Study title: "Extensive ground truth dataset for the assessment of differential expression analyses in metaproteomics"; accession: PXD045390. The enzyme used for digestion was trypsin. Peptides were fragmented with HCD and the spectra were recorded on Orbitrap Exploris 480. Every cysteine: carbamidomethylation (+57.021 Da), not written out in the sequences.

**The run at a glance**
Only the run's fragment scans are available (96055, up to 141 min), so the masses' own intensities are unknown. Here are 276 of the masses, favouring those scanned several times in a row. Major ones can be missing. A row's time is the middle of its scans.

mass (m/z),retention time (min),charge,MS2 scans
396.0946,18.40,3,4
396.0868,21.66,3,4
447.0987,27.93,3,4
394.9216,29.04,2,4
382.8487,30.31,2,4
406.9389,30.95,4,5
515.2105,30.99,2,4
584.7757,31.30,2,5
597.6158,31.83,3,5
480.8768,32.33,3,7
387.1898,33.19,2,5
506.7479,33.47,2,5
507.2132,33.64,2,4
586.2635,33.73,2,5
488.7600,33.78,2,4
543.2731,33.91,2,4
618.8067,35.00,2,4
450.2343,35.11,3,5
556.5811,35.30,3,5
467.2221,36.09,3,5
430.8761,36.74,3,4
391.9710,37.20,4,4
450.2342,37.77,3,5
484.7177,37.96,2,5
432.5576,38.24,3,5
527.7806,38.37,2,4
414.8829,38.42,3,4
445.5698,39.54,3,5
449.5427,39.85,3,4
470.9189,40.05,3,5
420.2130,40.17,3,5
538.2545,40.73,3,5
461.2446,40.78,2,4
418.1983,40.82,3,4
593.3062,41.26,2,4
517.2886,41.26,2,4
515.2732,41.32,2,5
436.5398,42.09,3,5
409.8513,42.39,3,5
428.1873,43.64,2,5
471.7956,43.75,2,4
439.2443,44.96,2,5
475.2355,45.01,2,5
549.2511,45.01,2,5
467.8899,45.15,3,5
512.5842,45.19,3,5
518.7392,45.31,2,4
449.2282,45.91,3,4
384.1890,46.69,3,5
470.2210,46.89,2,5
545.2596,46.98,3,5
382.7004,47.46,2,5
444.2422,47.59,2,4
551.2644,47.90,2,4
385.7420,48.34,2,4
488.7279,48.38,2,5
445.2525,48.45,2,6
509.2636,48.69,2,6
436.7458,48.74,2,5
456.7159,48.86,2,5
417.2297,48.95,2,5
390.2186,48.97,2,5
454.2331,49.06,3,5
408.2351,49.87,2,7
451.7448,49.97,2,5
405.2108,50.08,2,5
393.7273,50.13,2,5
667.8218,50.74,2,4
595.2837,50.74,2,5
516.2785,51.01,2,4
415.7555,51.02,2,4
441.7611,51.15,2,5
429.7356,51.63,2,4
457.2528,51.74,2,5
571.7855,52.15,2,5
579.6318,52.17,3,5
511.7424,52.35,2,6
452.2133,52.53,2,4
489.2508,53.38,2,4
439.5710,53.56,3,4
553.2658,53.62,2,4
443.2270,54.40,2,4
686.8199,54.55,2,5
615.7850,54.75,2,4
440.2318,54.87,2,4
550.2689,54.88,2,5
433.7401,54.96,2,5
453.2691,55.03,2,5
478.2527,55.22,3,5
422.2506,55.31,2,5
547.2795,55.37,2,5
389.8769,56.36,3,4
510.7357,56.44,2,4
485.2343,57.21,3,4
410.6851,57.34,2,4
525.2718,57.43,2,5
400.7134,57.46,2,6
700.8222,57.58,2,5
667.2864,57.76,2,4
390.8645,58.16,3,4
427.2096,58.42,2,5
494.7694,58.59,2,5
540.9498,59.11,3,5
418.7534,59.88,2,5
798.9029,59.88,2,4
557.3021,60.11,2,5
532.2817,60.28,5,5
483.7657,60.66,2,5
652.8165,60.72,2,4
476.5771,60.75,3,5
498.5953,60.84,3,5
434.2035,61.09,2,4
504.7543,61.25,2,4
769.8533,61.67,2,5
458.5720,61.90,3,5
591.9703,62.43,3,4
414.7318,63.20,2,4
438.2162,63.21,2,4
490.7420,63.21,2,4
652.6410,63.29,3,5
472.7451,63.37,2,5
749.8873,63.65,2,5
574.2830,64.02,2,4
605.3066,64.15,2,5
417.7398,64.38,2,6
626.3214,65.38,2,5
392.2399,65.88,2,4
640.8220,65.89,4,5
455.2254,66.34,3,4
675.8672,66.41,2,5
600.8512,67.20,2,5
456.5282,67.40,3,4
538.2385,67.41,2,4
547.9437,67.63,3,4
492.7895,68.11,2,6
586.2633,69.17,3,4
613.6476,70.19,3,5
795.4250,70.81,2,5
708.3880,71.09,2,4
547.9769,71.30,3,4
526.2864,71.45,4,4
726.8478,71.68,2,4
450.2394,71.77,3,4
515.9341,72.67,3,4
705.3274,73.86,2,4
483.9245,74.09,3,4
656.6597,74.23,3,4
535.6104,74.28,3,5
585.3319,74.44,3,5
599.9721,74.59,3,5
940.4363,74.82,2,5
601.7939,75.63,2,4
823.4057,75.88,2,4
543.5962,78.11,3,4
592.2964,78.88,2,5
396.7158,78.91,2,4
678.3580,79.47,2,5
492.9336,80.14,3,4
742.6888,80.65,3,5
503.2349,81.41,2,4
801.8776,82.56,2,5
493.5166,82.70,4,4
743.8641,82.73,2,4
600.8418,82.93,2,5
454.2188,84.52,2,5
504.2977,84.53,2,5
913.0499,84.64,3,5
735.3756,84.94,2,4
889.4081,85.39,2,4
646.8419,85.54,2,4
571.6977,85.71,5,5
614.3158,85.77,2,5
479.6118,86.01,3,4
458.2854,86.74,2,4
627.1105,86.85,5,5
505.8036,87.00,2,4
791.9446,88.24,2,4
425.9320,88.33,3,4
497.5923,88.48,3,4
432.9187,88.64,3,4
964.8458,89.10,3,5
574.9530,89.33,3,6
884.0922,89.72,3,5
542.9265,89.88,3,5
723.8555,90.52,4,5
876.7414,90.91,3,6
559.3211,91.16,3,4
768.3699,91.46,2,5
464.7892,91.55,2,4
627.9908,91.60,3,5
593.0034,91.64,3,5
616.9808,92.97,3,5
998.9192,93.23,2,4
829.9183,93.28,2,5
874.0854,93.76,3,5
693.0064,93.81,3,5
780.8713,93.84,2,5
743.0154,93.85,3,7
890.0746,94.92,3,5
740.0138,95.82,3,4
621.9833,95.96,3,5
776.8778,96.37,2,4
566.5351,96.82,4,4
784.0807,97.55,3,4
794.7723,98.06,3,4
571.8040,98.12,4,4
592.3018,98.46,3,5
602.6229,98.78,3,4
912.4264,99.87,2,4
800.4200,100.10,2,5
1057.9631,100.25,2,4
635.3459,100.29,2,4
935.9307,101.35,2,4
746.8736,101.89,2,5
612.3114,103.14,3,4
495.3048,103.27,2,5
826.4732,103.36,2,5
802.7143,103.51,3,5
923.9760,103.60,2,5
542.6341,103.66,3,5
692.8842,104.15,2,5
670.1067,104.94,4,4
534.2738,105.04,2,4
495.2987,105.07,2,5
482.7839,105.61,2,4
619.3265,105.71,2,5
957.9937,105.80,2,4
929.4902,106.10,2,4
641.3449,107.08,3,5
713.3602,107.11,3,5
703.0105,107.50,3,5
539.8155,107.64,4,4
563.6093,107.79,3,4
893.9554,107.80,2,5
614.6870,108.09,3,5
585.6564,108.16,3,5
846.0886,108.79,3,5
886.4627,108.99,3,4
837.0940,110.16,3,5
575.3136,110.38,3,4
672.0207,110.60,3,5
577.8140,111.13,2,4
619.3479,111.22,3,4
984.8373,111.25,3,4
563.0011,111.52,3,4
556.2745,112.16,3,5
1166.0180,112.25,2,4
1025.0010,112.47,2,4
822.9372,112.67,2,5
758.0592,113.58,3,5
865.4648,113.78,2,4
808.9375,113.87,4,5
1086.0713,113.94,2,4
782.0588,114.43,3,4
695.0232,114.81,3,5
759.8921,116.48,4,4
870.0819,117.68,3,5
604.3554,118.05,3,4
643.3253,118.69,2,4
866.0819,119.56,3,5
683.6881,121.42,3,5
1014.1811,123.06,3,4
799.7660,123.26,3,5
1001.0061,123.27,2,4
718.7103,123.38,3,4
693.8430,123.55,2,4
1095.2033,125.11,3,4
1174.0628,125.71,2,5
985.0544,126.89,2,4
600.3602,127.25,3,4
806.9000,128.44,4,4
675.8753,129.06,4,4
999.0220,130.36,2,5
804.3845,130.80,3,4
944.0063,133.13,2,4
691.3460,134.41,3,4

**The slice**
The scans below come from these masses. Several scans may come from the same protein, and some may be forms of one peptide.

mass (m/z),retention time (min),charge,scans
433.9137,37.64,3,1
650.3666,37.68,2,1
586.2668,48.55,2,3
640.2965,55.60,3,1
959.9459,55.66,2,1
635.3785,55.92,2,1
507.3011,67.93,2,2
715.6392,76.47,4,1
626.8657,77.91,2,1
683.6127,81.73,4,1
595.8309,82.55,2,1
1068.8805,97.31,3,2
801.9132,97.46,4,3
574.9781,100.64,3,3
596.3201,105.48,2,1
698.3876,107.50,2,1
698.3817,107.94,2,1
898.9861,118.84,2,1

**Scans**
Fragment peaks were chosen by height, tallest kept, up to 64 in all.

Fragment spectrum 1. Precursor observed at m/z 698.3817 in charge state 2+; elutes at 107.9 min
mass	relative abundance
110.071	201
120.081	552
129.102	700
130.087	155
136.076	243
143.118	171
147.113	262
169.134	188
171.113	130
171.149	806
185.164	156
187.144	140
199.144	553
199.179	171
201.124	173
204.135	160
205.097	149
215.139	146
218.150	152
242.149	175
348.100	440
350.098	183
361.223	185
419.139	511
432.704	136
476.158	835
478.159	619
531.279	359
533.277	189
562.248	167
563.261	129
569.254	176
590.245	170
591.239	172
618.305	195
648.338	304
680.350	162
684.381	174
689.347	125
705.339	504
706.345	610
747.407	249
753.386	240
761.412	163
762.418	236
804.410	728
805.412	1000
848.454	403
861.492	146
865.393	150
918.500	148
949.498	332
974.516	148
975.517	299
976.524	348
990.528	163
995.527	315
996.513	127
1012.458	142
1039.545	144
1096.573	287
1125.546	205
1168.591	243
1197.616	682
Best candidate: VVTTFTVIADMAK 0.99
Source protein: Substrate-binding Fur regulated salmonella iron ABC transporter (sitA, Q1MCF7, Rhizobium johnstonii)
Identified fragments:
171.15: a2
129.10: y1-18
1197.62: y11
199.14: b2
120.08: imm F
848.45: y8
995.53: y9
648.34: y6
1096.57: y10
147.11: y1
747.41: y7
201.12: y2-17
130.09: y1-17
218.15: y2

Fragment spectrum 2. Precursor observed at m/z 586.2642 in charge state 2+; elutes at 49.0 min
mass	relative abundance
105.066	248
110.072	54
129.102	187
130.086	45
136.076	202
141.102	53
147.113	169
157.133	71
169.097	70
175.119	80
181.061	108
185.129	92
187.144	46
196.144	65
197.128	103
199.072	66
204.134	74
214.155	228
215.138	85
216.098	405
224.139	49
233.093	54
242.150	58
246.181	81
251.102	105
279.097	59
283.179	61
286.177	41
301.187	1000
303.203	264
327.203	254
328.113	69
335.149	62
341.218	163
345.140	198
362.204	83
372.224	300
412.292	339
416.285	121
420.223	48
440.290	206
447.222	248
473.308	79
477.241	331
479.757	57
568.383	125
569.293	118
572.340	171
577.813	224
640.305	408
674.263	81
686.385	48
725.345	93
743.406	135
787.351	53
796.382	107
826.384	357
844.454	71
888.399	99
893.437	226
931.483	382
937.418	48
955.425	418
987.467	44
Best candidate: SQEWYGGTSR picked at isotope +1 0.90
Source protein: L-arabinonate dehydratase (araD, B5ZZ34, Rhizobium leguminosarum)
Identified fragments:
955.43: y8
640.31: y6
216.10: b2
826.38: y7
477.24: y5
136.08: imm Y
345.14: b3
175.12: y1
328.11: b3-17
199.07: b2-17
420.22: y4
937.42: y8-18
Likely also present: QISTGNPIGSAK (2+), giving y1 147.11, b2 242.15, y4 362.20, y6 572.34, y7 686.39, y8 743.41, y9 844.45, y10 931.48

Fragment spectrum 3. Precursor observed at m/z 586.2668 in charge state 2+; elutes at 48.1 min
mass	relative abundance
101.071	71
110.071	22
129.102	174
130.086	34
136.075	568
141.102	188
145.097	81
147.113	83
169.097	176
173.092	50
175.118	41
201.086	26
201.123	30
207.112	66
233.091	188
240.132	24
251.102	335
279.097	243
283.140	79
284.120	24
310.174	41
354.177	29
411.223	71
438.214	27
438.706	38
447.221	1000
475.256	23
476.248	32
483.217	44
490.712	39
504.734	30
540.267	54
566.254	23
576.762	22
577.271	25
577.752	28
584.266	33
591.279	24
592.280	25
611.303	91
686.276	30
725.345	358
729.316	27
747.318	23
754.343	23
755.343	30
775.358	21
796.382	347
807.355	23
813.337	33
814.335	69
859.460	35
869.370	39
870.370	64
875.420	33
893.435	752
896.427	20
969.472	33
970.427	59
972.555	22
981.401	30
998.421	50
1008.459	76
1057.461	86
Best candidate: YDPANAETYK 0.99
Source protein: Substrate-binding Fur regulated salmonella iron ABC transporter (sitA, Q1MCF7, Rhizobium johnstonii)
Identified fragments:
447.22: y8^2
893.44: y8
136.08: imm Y
725.35: y6
796.38: y7
251.10: a2
279.10: b2
141.10: PA-28 internal
169.10: PA internal
129.10: y1-18
611.30: y5
147.11: y1
283.14: PAN internal
1008.46: y9
411.22: y3
540.27: y4
173.09: AE-28 internal
483.22: PANAE internal
310.17: y2
438.71: y8-17^2
130.09: y1-17
584.27: PANAET internal
875.42: y8-18
504.73: y9^2
354.18: PANA internal
577.75: prec-17^2
438.21: y8-18^2
201.09: AE internal

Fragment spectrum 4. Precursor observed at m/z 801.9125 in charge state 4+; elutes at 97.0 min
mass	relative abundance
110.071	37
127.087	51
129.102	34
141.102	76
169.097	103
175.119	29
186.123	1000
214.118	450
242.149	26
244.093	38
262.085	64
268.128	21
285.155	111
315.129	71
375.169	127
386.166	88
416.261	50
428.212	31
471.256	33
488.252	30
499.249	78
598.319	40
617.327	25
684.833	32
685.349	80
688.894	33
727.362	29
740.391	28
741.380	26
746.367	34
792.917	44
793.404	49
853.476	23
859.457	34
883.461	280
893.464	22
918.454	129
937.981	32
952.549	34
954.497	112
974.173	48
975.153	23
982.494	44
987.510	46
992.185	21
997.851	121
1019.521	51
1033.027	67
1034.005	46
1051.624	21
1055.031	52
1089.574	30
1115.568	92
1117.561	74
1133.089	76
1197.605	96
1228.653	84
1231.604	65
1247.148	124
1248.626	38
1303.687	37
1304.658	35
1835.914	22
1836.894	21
Best candidate: NVAGDAAIVESITKPGAEIHNYAPTPGDIQR 0.50 / NVAGDAAIVESITKPGAEIHNYAPTPGDLQR 0.50
Source protein: Substrate-binding Fur regulated salmonella iron ABC transporter (sitA, Q1MCF7, Rhizobium johnstonii)
Identified fragments, taking the likeliest candidate:
186.12: a2
214.12: b2
883.46: y8
918.45: y17^2
1247.15: y23^2
997.85: y29^3
954.50: y9
285.16: b3
169.10: AP internal
1197.61: y22^2
685.35: y6
141.10: AP-28 internal
1133.09: y21^2
1117.56: y10
315.13: AGDA internal
1033.03: y19^2
1231.60: y11
416.26: y3
974.17: y28^3
987.51: b20^2
982.49: y18^2
244.09: AGD internal
1303.69: y24^2
110.07: imm H
684.83: y12^2
1089.57: y20^2
175.12: y1
741.38: y13^2
242.15: IQ internal
1835.91: y17
268.13: b3-17
Likely also present: M[+15.9949]NIIQQLEAEQAAK (2+), giving b2 262.09, b3 375.17, b4 488.25, y6 617.33, y7 746.37, y10 1115.57, y11 1228.65

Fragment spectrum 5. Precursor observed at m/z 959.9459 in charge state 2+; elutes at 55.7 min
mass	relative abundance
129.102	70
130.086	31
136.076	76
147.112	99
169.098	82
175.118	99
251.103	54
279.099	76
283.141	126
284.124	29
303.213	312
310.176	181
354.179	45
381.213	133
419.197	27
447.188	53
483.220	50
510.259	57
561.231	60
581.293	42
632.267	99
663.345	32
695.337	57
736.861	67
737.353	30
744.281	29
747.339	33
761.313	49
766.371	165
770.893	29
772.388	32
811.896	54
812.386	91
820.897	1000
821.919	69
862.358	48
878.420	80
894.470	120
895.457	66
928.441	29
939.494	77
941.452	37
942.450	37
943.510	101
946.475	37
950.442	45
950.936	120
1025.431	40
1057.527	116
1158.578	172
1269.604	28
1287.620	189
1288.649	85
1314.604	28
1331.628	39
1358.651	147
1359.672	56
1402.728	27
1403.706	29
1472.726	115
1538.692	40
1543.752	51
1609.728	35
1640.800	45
Against scan 3, this peptide measures about 747.36 Da heavier. Recurring here: scan 3's b2, y1 and y2. Shifted by that mass: that scan's y3 to 1158.58 (y10 here), y4 to 1287.62 (y11 here), y5 to 1358.65 (y12 here), y6 to 1472.73 (y13 here), y7 to 1543.75 (y14 here).
Best candidate: YDPANAETYKANAEAYK 0.99
Source protein: Substrate-binding Fur regulated salmonella iron ABC transporter (sitA, Q1MCF7, Rhizobium johnstonii)
Identified fragments:
820.90: y15^2
1287.62: y11
310.18: y2
1158.58: y10
766.37: y7
1358.65: y12
381.21: y3
283.14: PAN internal
950.94: prec-18^2
894.47: y8
1057.53: y9
1472.73: y13
147.11: y1
632.27: b6
812.39: y15-17^2
169.10: PA internal
878.42: y16^2
136.08: imm Y
279.10: b2
129.10: y1-18
736.86: y13^2
561.23: b5
510.26: y4
695.34: y6
251.10: a2
811.90: y15-18^2
447.19: b4
1543.75: y14
483.22: PANAE internal
761.31: b7
862.36: b8
354.18: PANA internal
1640.80: y15
581.29: y5
1025.43: b9
1538.69: b14
1609.73: b15
772.39: y14^2
130.09: y1-17
284.12: DPA internal
744.28: b7-17
1269.60: y11-18

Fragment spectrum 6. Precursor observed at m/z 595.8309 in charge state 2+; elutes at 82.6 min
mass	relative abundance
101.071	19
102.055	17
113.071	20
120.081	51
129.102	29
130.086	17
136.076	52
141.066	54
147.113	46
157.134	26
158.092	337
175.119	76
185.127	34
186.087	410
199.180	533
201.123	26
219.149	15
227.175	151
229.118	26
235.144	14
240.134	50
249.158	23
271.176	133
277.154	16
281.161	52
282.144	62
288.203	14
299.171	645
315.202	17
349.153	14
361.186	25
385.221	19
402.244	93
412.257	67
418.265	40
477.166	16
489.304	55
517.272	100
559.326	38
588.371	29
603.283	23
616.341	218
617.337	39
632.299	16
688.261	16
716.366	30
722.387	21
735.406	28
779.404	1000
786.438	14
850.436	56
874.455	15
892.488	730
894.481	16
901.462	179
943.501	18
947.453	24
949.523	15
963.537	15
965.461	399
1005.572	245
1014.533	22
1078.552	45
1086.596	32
Best candidate: NALIYVDNIR 0.80 / NAIIYVDNIR 0.20
Source protein: Substrate-binding Fur regulated salmonella iron ABC transporter (sitA, Q1MCF7, Rhizobium johnstonii)
Identified fragments, taking the likeliest candidate:
779.40: y6
892.49: y7
299.17: b3
186.09: b2
158.09: a2
1005.57: y8
616.34: y5
271.18: a3
517.27: y4
402.24: y3
175.12: y1
412.26: b4
282.14: b3-17
281.16: b3-18
136.08: imm Y
185.13: AL internal
157.13: AL-28 internal
249.16: IY-28 internal
385.22: y3-17
277.15: IY internal
288.20: y2
Likely also present: LIDDM[+15.9949]VASALK (2+), giving y1 147.11, b2 227.18, y4 418.27, y5 489.30, y6 588.37, y7 735.41, y8 850.44, y9 965.46

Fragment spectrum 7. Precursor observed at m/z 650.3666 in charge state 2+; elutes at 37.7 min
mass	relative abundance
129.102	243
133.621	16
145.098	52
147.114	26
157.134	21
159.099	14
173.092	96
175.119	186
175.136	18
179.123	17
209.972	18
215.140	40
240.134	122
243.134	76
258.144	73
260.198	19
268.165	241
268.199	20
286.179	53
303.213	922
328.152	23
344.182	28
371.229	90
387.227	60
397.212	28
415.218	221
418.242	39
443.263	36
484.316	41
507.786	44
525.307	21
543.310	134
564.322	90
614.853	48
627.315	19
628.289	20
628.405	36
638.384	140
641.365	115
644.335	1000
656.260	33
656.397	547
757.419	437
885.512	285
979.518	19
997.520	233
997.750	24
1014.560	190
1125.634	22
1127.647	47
Best candidate: ATLEKIPEDKR 0.99
Source protein: Substrate-binding Fur regulated salmonella iron ABC transporter (sitA, Q1MCF7, Rhizobium johnstonii)
Identified fragments:
644.34: y5
303.21: y2
656.40: b6
757.42: y6
885.51: y7
268.17: b3-18
997.52: b9
415.22: b4
1014.56: y8
175.12: y1
638.38: b6-18
543.31: b5
240.13: EK-18 internal
641.37: prec-18^2
173.09: b2
371.23: LEK internal
564.32: y9^2
243.13: LE internal
258.14: EK internal
387.23: a4
286.18: b3
145.10: a2
614.85: y10^2
1127.65: y9
507.79: y8^2
484.32: LEKI internal
215.14: TL internal
418.24: y3
443.26: y7^2
628.41: a6
344.18: TLE internal
397.21: b4-18
1125.63: b10
525.31: b5-18
627.32: y5-17
979.52: b9-18

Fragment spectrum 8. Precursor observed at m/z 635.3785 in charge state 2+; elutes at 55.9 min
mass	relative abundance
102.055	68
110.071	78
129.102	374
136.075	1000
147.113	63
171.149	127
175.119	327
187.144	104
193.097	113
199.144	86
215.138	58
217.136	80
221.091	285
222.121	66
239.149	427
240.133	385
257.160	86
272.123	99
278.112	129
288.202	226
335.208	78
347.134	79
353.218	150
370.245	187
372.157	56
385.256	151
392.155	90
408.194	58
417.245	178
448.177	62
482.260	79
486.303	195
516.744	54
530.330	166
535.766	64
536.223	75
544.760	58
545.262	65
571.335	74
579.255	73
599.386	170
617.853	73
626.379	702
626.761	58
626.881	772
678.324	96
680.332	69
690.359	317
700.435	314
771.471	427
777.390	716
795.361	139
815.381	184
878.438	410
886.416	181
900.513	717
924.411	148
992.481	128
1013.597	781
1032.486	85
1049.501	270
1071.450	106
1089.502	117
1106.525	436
Best candidate: QKIEATITPIR 0.99
Source protein: Substrate-binding Fur regulated salmonella iron ABC transporter (sitA, Q1MCF7, Rhizobium johnstonii)
Identified fragments:
1013.60: y9
626.88: prec-18^2 13C
900.51: y8
626.38: prec-18^2
771.47: y7
239.15: b2-18
240.13: b2-17
175.12: y1
700.44: y6
288.20: y2
486.30: y4
370.25: b3
599.39: y5
385.26: y3
353.22: b3-17
257.16: b2
482.26: b4-17
102.06: imm E
Likely also present: YGGNTSCIEIR (2+), giving b2 221.09, b3 278.11, b4 392.16, y3 417.25, y4 530.33, y5 690.36, y6 777.39, y7 878.44, y8 992.48, y9 1049.50, y10 1106.53

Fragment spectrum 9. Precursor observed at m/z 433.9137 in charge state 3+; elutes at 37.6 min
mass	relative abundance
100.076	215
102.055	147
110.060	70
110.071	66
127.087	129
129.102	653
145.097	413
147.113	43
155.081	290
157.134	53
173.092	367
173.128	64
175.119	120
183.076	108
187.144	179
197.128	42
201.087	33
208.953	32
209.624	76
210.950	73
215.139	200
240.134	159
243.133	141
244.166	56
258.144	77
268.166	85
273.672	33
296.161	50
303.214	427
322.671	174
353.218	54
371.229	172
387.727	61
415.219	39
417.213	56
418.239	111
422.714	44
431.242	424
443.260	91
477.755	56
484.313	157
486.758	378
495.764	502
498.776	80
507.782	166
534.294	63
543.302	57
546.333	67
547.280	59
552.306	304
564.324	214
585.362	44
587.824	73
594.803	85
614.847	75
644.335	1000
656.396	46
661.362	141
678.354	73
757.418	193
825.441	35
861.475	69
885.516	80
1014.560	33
Same neutral mass as scan 7, in a different charge state and at about the same time. The peaks in common include scan 7's y5, y6, y7, y7^2, y8, y8^2, y9^2 and y10^2.
Best candidate: ATLEKIPEDKR 0.99
Source protein: Substrate-binding Fur regulated salmonella iron ABC transporter (sitA, Q1MCF7, Rhizobium johnstonii)
Identified fragments:
644.34: y5
303.21: y2
145.10: a2
173.09: b2
155.08: b2-18
564.32: y9^2
215.14: TL internal
757.42: y6
187.14: TL-28 internal
322.67: y5^2
371.23: LEK internal
507.78: y8^2
240.13: EK-18 internal
484.31: LEKI internal
102.06: imm E
243.13: LE internal
175.12: y1
418.24: y3
443.26: y7^2
268.17: b3-18
885.52: y7
498.78: y8-18^2
258.14: EK internal
209.62: y3^2
614.85: y10^2
547.28: y4
353.22: LEK-18 internal
656.40: b6
197.13: TL-18 internal
415.22: b4
1014.56: y8

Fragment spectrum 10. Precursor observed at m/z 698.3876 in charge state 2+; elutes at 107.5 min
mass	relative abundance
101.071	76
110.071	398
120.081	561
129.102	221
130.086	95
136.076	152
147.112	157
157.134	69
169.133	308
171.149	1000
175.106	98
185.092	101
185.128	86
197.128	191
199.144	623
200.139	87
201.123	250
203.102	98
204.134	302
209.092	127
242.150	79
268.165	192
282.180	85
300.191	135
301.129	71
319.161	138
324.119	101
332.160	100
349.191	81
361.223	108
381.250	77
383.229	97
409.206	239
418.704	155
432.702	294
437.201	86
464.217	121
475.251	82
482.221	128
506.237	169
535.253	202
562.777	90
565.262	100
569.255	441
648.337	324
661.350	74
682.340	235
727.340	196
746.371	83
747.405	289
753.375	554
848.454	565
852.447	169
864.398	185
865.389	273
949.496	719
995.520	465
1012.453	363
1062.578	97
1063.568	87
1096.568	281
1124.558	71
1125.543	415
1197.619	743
Same precursor as scan 1 and at about the same time. The peaks in common include that scan's b2, y1, y6, y7, y8, y9, y10 and y11.
Best candidate: VVTTFTVIADMAK 0.90
Source protein: Substrate-binding Fur regulated salmonella iron ABC transporter (sitA, Q1MCF7, Rhizobium johnstonii)
Identified fragments:
171.15: a2
1197.62: y11
199.14: b2
848.45: y8
120.08: imm F
995.52: y9
648.34: y6
747.41: y7
1096.57: y10
201.12: y2-17
129.10: y1-18
535.25: y5
147.11: y1
300.19: b3
464.22: y4
185.09: TT-18 internal
332.16: y3-17
175.11: TT-28 internal
203.10: TT internal
383.23: b4-18
130.09: y1-17
200.14: y2-18
185.13: IA internal
282.18: b3-18
349.19: y3
157.13: IA-28 internal
Likely also present: QPDIQYHFLPVAISYDGK (3+), giving y2 204.13, y3 319.16, y4 482.22, y5 569.26, y6 682.34, y7 753.38, y8 852.45, y9 949.50, y10 1062.58

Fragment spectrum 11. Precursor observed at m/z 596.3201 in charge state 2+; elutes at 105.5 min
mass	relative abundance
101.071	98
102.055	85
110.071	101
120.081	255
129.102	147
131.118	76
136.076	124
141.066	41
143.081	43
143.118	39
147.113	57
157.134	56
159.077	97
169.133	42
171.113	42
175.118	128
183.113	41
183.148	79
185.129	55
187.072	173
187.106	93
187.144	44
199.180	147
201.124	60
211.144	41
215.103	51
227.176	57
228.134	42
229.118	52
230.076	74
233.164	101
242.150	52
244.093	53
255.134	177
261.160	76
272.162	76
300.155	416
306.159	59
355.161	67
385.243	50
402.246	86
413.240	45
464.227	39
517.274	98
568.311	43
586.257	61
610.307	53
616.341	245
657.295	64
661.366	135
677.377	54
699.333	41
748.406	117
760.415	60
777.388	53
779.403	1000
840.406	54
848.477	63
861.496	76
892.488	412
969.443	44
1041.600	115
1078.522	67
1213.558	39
Best candidate: N[+0.9840]ALIYVDNIR 0.80 / N[+0.9840]AIIYVDNIR 0.20
Source protein: Substrate-binding Fur regulated salmonella iron ABC transporter (sitA, Q1MCF7, Rhizobium johnstonii)
Identified fragments, taking the likeliest candidate:
779.40: y6
300.16: b3
892.49: y7
616.34: y5
187.07: b2
199.18: LI-28 internal
175.12: y1
136.08: imm Y
517.27: y4
159.08: a2
187.11: VD-28 internal
402.25: y3
272.16: a3
230.08: DN internal
227.18: LI internal
157.13: AL-28 internal
185.13: AL internal
215.10: VD internal
385.24: a4
413.24: b4
228.13: NI internal

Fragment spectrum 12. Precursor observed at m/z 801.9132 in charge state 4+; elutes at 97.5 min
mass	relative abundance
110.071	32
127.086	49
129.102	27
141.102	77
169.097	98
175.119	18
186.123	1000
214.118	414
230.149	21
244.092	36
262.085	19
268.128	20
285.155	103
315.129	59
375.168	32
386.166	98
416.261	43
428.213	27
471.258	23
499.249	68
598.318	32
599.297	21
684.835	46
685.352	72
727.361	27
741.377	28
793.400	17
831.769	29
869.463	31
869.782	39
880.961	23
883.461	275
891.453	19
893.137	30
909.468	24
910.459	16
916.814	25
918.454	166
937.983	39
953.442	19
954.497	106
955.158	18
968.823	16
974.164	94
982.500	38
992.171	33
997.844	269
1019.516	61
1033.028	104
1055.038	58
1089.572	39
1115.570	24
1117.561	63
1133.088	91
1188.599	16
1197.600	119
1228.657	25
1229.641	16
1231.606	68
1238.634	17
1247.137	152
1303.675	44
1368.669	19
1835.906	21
Best candidate: NVAGDAAIVESITKPGAEIHNYAPTPGDIQR 0.50 / NVAGDAAIVESITKPGAEIHNYAPTPGDLQR 0.50
Source protein: Substrate-binding Fur regulated salmonella iron ABC transporter (sitA, Q1MCF7, Rhizobium johnstonii)
Identified fragments, taking the likeliest candidate:
186.12: a2
214.12: b2
883.46: y8
997.84: y29^3
918.45: y17^2
1247.14: y23^2
1197.60: y22^2
954.50: y9
1033.03: y19^2
285.16: b3
169.10: AP internal
974.16: y28^3
1133.09: y21^2
141.10: AP-28 internal
1231.61: y11
1117.56: y10
315.13: AGDA internal
684.84: y12^2
1303.68: y24^2
416.26: y3
1089.57: y20^2
982.50: y18^2
244.09: AGD internal
110.07: imm H
869.46: y24^3
893.14: y25^3
831.77: y23^3
741.38: y13^2
916.81: y26^3
230.15: TK internal
1835.91: y17
268.13: b3-17
1368.67: y12
955.16: y27^3
175.12: y1
1238.63: y23-17^2
1188.60: y22-18^2

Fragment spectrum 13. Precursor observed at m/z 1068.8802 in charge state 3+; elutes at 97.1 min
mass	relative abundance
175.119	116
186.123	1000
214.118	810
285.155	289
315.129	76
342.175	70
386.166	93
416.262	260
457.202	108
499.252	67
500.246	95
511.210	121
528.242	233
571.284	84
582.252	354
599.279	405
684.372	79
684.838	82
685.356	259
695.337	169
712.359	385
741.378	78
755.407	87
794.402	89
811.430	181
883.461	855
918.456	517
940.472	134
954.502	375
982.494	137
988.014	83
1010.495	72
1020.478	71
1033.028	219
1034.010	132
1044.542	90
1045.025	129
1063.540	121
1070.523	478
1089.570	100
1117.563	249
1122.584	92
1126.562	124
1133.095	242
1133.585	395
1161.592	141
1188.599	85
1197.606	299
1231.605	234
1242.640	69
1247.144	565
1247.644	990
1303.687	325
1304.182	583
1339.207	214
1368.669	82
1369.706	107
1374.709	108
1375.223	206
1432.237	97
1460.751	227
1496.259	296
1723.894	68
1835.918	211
Best candidate: NVAGDAAIVESITKPGAEIHNYAPTPGDIQR 0.50 / NVAGDAAIVESITKPGAEIHNYAPTPGDLQR 0.50
Source protein: Substrate-binding Fur regulated salmonella iron ABC transporter (sitA, Q1MCF7, Rhizobium johnstonii)
Identified fragments, taking the likeliest candidate:
186.12: a2
1247.64: y23^2 13C
883.46: y8
214.12: b2
1304.18: y24^2 13C
1247.14: y23^2
918.46: y17^2
599.28: b7
712.36: b8
954.50: y9
582.25: b7-17
1303.69: y24^2
1197.61: y22^2
1496.26: y29^2
285.16: b3
416.26: y3
685.36: y6
1117.56: y10
1133.10: y21^2
1231.61: y11
528.24: b6
1460.75: y28^2
1033.03: y19^2
1339.21: y25^2
1835.92: y17
1375.22: y26^2 13C
811.43: b9
695.34: b8-17
1161.59: b23^2
982.49: y18^2
940.47: b10
511.21: b6-17
175.12: y1
1374.71: y26^2
457.20: b5
1089.57: y20^2
1432.24: y27^2
500.25: a6
1122.58: b12-18
1044.54: b21^2
794.40: b9-17
1188.60: y22-18^2
571.28: y5-17
1368.67: y12
684.84: y12^2
684.37: a8
741.38: y13^2
315.13: AGDA internal
342.18: b4
1723.89: b18

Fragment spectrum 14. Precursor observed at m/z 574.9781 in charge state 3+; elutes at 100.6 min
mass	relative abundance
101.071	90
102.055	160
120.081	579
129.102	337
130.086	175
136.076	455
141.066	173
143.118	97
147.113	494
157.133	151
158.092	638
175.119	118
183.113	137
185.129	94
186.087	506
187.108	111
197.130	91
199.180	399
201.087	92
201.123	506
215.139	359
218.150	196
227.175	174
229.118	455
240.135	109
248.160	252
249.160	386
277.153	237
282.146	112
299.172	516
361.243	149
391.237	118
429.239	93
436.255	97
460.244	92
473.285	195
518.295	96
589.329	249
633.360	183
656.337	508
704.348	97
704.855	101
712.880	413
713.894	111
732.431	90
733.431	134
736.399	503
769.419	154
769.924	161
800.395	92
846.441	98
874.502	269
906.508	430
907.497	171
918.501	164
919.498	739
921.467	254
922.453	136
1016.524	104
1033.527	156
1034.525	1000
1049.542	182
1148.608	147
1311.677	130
Best candidate: NALIYVDNIRDAFAK 0.99
Source protein: Substrate-binding Fur regulated salmonella iron ABC transporter (sitA, Q1MCF7, Rhizobium johnstonii)
Identified fragments:
158.09: a2
120.08: imm F
299.17: b3
656.34: y11^2
186.09: b2
201.12: y2-17
147.11: y1
136.08: imm Y
712.88: y12^2
129.10: y1-18
218.15: y2
1049.54: y9
130.09: y1-17
769.92: y13^2 13C
769.42: y13^2
1148.61: y10
183.11: y3^2
1311.68: y11
282.15: b3-17
436.26: y4
Likely also present: IDGEDLLIMK (2+), giving b2 229.12, y3 391.24, y6 732.43, y8 918.50, y9 1033.53

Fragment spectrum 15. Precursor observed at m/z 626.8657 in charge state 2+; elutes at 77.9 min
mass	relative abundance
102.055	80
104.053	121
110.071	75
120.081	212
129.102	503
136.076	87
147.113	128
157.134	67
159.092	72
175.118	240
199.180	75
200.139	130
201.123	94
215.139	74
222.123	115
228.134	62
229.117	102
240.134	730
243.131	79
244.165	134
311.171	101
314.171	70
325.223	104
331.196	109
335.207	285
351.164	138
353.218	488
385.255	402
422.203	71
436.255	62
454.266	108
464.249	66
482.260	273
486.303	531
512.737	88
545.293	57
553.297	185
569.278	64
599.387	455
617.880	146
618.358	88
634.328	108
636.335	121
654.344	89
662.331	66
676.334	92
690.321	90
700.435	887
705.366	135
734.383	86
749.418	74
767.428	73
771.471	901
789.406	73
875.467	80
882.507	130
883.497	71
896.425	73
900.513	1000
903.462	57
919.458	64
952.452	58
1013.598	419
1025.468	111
Relative to scan 8, this peptide measures about 17.03 Da lighter. The peaks in common include that scan's y1, y3, y4, y5, y6, y7, y8 and y9. Shifted by that mass: that scan's b2 to 240.13, b3 to 353.22.
Best candidate: [-17.0265]-QKIEATITPIR 0.99
Source protein: Substrate-binding Fur regulated salmonella iron ABC transporter (sitA, Q1MCF7, Rhizobium johnstonii)
Identified fragments:
900.51: y8
771.47: y7
700.44: y6
240.13: b2
486.30: y4
353.22: b3
599.39: y5
1013.60: y9
385.26: y3
335.21: b3-18
482.26: b4
175.12: y1
553.30: b5
882.51: y8-18
636.34: b6-18
222.12: b2-18
454.27: a4
325.22: a3
654.34: b6
618.36: prec-17^2
102.06: imm E
243.13: IE internal
749.42: b7-18
215.14: TI internal
767.43: b7
314.17: IEA internal
464.25: b4-18

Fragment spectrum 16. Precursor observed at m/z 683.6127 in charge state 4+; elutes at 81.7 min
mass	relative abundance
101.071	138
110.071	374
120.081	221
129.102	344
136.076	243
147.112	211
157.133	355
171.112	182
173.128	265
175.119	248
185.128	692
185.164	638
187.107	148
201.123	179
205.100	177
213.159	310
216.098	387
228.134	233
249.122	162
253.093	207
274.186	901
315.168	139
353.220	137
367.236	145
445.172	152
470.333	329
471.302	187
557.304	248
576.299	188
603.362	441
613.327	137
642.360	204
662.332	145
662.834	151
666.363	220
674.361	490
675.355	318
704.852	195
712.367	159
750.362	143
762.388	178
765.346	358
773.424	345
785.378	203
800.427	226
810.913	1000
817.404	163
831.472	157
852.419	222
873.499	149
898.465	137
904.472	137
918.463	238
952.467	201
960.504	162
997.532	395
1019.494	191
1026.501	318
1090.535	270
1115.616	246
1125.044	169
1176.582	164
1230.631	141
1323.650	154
Best candidate: VIDAVKENQIPTVFSESTVSDKPAR picked at isotope +1 0.55 / VIDAVEENKIPTVFSESTVSDKPAR 0.30
Source protein: Substrate-binding Fur regulated salmonella iron ABC transporter (sitA, Q1MCF7, Rhizobium johnstonii), if the peptide is right
Identified fragments, taking the likeliest candidate:
810.91: y15^2
185.16: a2
997.53: b9
213.16: b2
175.12: y1
120.08: imm F
471.30: y4
762.39: y14^2
1176.58: y11
960.50: y9
1323.65: y12
662.83: y12^2 13C
662.33: y12^2
101.07: imm Q
Likely also present: HDGQVLDPLFAR (2+), giving b2 253.09, y5 603.36, b7 765.35, y7 831.47, y10 1115.62

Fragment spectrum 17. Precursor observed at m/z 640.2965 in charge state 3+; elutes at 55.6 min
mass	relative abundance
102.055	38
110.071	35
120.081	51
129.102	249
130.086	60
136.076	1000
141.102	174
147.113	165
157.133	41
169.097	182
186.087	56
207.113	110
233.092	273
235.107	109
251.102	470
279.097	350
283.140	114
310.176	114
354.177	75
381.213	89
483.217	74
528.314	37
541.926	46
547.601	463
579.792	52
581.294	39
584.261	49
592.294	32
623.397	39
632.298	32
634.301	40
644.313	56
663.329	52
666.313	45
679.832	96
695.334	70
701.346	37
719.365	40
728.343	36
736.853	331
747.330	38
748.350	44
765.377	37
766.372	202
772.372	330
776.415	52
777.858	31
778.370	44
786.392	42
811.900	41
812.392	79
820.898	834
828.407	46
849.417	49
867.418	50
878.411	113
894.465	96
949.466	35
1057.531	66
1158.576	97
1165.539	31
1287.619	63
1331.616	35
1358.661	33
The same neutral mass as scan 5, in a different charge state and at about the same time. Shared peaks include scan 5's y9, y10, y11, y12, y13^2, y14^2, y15^2 and y16^2.
Best candidate: YDPANAETYKANAEAYK 0.99
Source protein: Substrate-binding Fur regulated salmonella iron ABC transporter (sitA, Q1MCF7, Rhizobium johnstonii)
Identified fragments:
136.08: imm Y
820.90: y15^2
251.10: a2
547.60: y15^3
279.10: b2
736.85: y13^2
772.37: y14^2
129.10: y1-18
766.37: y7
169.10: PA internal
141.10: PA-28 internal
147.11: y1
310.18: y2
283.14: PAN internal
878.41: y16^2
207.11: AY-28 internal
235.11: AY internal
1158.58: y10
894.47: y8
679.83: y12^2
381.21: y3
812.39: y15-17^2
354.18: PANA internal
483.22: PANAE internal
695.33: y6
1057.53: y9
1287.62: y11
130.09: y1-17
644.31: y11^2
186.09: AN internal
579.79: y10^2
811.90: y15-18^2
634.30: prec-18^3
581.29: y5
102.06: imm E
728.34: y13-17^2
1358.66: y12

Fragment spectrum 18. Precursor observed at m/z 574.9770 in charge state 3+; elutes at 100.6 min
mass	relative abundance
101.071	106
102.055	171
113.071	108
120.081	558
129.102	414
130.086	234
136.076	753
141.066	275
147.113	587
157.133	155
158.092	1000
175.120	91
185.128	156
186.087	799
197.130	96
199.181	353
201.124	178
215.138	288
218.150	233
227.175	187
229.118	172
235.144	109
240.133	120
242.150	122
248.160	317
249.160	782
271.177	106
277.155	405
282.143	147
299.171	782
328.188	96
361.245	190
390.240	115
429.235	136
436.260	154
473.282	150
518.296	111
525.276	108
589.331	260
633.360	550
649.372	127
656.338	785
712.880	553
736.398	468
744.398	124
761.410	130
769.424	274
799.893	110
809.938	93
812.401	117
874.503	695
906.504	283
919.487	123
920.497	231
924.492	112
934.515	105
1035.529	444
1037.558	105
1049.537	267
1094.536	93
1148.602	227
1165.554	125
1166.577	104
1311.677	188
Same precursor as scan 14 and at about the same time. Shared peaks include that scan's y2, y4, y9, y10, y11, y11^2, y12^2 and y13^2.
Best candidate: NALIYVDNIRDAFAK 0.99
Source protein: Substrate-binding Fur regulated salmonella iron ABC transporter (sitA, Q1MCF7, Rhizobium johnstonii)
Identified fragments:
158.09: a2
186.09: b2
656.34: y11^2
299.17: b3
249.16: IY-28 internal
136.08: imm Y
147.11: y1
120.08: imm F
712.88: y12^2
129.10: y1-18
277.16: IY internal
199.18: LI-28 internal
769.42: y13^2
1049.54: y9
130.09: y1-17
218.15: y2
1148.60: y10
1311.68: y11
227.18: LI internal
201.12: y2-17
185.13: AL internal
157.13: AL-28 internal
436.26: y4
282.14: b3-17
390.24: LIY internal
525.28: y9^2
271.18: a3
934.52: y8

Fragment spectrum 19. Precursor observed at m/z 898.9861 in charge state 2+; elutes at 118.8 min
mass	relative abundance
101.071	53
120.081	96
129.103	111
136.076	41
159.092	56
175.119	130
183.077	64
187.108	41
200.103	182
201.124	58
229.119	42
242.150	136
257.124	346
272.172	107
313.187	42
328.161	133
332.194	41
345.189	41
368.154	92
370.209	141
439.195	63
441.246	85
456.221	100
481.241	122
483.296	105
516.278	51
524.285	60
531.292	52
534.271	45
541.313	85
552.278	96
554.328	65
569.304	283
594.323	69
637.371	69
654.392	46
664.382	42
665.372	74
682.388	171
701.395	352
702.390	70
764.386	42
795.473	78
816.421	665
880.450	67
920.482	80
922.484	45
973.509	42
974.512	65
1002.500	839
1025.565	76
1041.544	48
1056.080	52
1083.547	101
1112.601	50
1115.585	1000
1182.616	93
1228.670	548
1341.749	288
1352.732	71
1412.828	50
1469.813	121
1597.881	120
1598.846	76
Best candidate: AQGAQLILWN[+0.9840]GLNLER 0.99
Source protein: Substrate-binding Fur regulated salmonella iron ABC transporter (sitA, Q1MCF7, Rhizobium johnstonii)
Identified fragments:
1115.59: y9
1002.50: y8
816.42: y7
1228.67: y10
701.40: y6
257.12: b3
1341.75: y11
569.30: b6
200.10: b2
682.39: b7
370.21: GAQL internal
242.15: QL internal
328.16: b4
175.12: y1
1469.81: y12
1597.88: y14
456.22: b5
552.28: b6-17
541.31: a6
795.47: b8
183.08: b2-17
439.20: b5-17
159.09: imm W
101.07: imm Q
531.29: y4
654.39: a7
664.38: b7-18
313.19: AQL internal

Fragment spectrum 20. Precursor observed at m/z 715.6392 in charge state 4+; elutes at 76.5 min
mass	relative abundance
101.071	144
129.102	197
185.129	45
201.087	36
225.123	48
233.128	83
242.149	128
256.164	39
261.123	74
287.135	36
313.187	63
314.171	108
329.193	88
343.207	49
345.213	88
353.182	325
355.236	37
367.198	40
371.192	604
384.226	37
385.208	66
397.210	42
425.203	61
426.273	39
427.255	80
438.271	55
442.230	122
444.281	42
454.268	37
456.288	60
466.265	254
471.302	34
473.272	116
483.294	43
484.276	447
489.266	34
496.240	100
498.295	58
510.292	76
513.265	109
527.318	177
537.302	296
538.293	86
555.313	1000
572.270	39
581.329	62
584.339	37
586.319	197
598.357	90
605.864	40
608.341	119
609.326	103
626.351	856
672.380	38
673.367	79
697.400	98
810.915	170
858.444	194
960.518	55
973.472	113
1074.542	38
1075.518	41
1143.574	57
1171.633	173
Best candidate: KVIDAVEENKIPTVFSESTVSDKPAR 0.55 / KVIDAVKENQIPTVFSESTVSDKPAR picked at isotope +1 0.35
Source protein: a variant or close relative of Substrate-binding Fur regulated salmonella iron ABC transporter (sitA, Q1MCF7, Rhizobium johnstonii), if the peptide is right
Identified fragments, taking the likeliest candidate:
858.44: y16-18^2
527.32: b5
810.92: y15^2
673.37: y6
510.29: b5-17
456.29: b4
438.27: b4-18
960.52: y9
343.21: y3
225.12: y6^3
471.30: y4
Likely also present: GGATGLDPSFGPPTR (2+), giving b4 287.14, b7 572.27, y9 973.47, y11 1143.57

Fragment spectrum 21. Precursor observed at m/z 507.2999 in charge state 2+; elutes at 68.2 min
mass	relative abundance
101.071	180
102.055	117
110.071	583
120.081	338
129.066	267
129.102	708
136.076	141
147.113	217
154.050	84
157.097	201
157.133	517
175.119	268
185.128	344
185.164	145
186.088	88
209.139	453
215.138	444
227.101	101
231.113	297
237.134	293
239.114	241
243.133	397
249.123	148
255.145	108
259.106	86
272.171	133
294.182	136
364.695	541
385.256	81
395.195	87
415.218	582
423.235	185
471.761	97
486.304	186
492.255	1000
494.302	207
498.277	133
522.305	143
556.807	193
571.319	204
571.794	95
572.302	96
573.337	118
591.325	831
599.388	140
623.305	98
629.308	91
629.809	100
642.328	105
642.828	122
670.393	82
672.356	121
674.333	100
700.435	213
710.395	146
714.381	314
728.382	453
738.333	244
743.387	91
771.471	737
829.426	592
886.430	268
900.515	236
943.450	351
Relative to scan 8, the neutral mass is about 256.16 Da lighter. Shared peaks include that scan's y1, y3, y4, y5, y6, y7 and y8.
Best candidate: IEATITPIR 0.85 / something else 0.15
Source protein: Substrate-binding Fur regulated salmonella iron ABC transporter (sitA, Q1MCF7, Rhizobium johnstonii)
Identified fragments:
771.47: y7
415.22: b4
215.14: a2
243.13: b2
175.12: y1
900.52: y8
700.44: y6
486.30: y4
599.39: y5
102.06: imm E
385.26: y3
Likely also present: AGGDGYSIFK (2+), giving b2 129.07, y1 147.11, b3 186.09, y2 294.18, y6 714.38, y8 886.43, y9 943.45

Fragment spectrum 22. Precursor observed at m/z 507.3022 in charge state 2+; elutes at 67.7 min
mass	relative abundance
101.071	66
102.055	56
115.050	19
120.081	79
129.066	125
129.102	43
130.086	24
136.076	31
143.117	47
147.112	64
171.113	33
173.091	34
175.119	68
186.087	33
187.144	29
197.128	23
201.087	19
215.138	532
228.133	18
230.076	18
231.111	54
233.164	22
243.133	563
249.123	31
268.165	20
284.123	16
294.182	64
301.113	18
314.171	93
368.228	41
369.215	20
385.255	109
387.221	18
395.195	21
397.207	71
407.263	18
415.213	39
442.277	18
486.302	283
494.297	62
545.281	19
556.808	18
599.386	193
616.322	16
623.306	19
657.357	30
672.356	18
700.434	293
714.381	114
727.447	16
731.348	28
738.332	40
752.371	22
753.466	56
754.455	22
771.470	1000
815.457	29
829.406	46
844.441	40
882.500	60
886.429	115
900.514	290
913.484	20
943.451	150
The same precursor as scan 21 and at about the same time. Recurring here: that scan's b2, y1, y3, y4, y5, y6, y7 and y8.
Best candidate: IEATITPIR 0.99
Source protein: Substrate-binding Fur regulated salmonella iron ABC transporter (sitA, Q1MCF7, Rhizobium johnstonii)
Identified fragments:
771.47: y7
243.13: b2
215.14: a2
700.43: y6
900.51: y8
486.30: y4
599.39: y5
385.26: y3
314.17: b3
397.21: b4-18
175.12: y1
882.50: y8-18
753.47: y7-18
102.06: imm E
368.23: y3-17
173.09: AT internal
201.09: EA internal
387.22: ATIT internal
Likely also present: AGGDGYSIFK (2+), giving b2 129.07, y1 147.11, b3 186.09, y2 294.18, b4 301.11, y3 407.26, y4 494.30, y5 657.36, y6 714.38, y7 829.41, y8 886.43, y9 943.45

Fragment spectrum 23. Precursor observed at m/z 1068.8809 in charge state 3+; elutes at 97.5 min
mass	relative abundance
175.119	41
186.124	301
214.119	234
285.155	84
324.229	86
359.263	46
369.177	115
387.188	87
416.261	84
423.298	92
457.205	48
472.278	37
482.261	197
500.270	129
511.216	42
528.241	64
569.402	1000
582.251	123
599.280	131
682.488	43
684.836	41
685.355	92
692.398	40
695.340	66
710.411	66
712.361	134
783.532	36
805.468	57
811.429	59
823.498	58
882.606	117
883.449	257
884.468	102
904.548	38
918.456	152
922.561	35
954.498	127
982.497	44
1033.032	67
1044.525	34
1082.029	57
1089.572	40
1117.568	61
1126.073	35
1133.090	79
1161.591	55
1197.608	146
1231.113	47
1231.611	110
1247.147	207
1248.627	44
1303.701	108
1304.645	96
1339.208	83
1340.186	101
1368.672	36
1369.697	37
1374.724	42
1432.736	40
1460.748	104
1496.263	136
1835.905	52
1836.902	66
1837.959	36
Best candidate: NVAGDAAIVESITKPGAEIHNYAPTPGDIQR 0.50 / NVAGDAAIVESITKPGAEIHNYAPTPGDLQR 0.50
Source protein: Substrate-binding Fur regulated salmonella iron ABC transporter (sitA, Q1MCF7, Rhizobium johnstonii)
Identified fragments, taking the likeliest candidate:
186.12: a2
883.45: y8
214.12: b2
1247.15: y23^2
918.46: y17^2
1197.61: y22^2
1496.26: y29^2
712.36: b8
599.28: b7
954.50: y9
582.25: b7-17
1231.61: y11
1303.70: y24^2
1460.75: y28^2
685.36: y6
285.16: b3
416.26: y3
1339.21: y25^2
1133.09: y21^2
1033.03: y19^2
1836.90: y17 13C
695.34: b8-17
528.24: b6
1117.57: y10
811.43: b9
1161.59: b23^2
1835.91: y17
457.21: b5
982.50: y18^2
511.22: b6-17
1374.72: y26^2
684.84: y12^2
175.12: y1
1089.57: y20^2
1368.67: y12
1126.07: b22^2
1044.53: b21^2

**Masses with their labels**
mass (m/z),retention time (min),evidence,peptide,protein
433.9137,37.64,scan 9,ATLEKIPEDKR,sitA
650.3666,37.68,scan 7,ATLEKIPEDKR,sitA
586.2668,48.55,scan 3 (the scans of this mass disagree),YDPANAETYK,sitA
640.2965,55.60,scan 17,YDPANAETYKANAEAYK,sitA
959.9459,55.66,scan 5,YDPANAETYKANAEAYK,sitA
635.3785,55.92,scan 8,QKIEATITPIR,sitA
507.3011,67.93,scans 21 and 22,IEATITPIR,sitA
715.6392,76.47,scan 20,KVIDAVEENKIPTVFSESTVSDKPAR (uncertain),"a variant or close relative of sitA, if the peptide is right"
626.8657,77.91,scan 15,[-17.0265]-QKIEATITPIR,sitA
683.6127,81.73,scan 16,VIDAVKENQIPTVFSESTVSDKPAR picked at isotope +1 (uncertain),"sitA, if the peptide is right"
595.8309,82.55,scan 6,NALIYVDNIR (I or L uncertain),sitA
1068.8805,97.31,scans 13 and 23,NVAGDAAIVESITKPGAEIHNYAPTPGDIQR (I or L uncertain),sitA
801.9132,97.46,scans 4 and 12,NVAGDAAIVESITKPGAEIHNYAPTPGDIQR (I or L uncertain),sitA
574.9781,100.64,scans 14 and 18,NALIYVDNIRDAFAK,sitA
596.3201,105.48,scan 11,N[+0.9840]ALIYVDNIR (I or L uncertain),sitA
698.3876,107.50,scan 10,VVTTFTVIADMAK,sitA
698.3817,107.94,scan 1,VVTTFTVIADMAK,sitA
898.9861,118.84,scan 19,AQGAQLILWN[+0.9840]GLNLER,sitA

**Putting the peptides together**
- Scans 1, 3, 4, 5, 6, 7, 8, 9, 10, 11, 12, 13, 14, 15, 17, 18, 19, 21, 22 and 23: 10 peptides of Substrate-binding Fur regulated salmonella iron ABC transporter (sitA, Q1MCF7, Rhizobium johnstonii). These scans cover residues 39-98 and 143-196 of its 310 residues. Scans 16 and 20 may belong here too.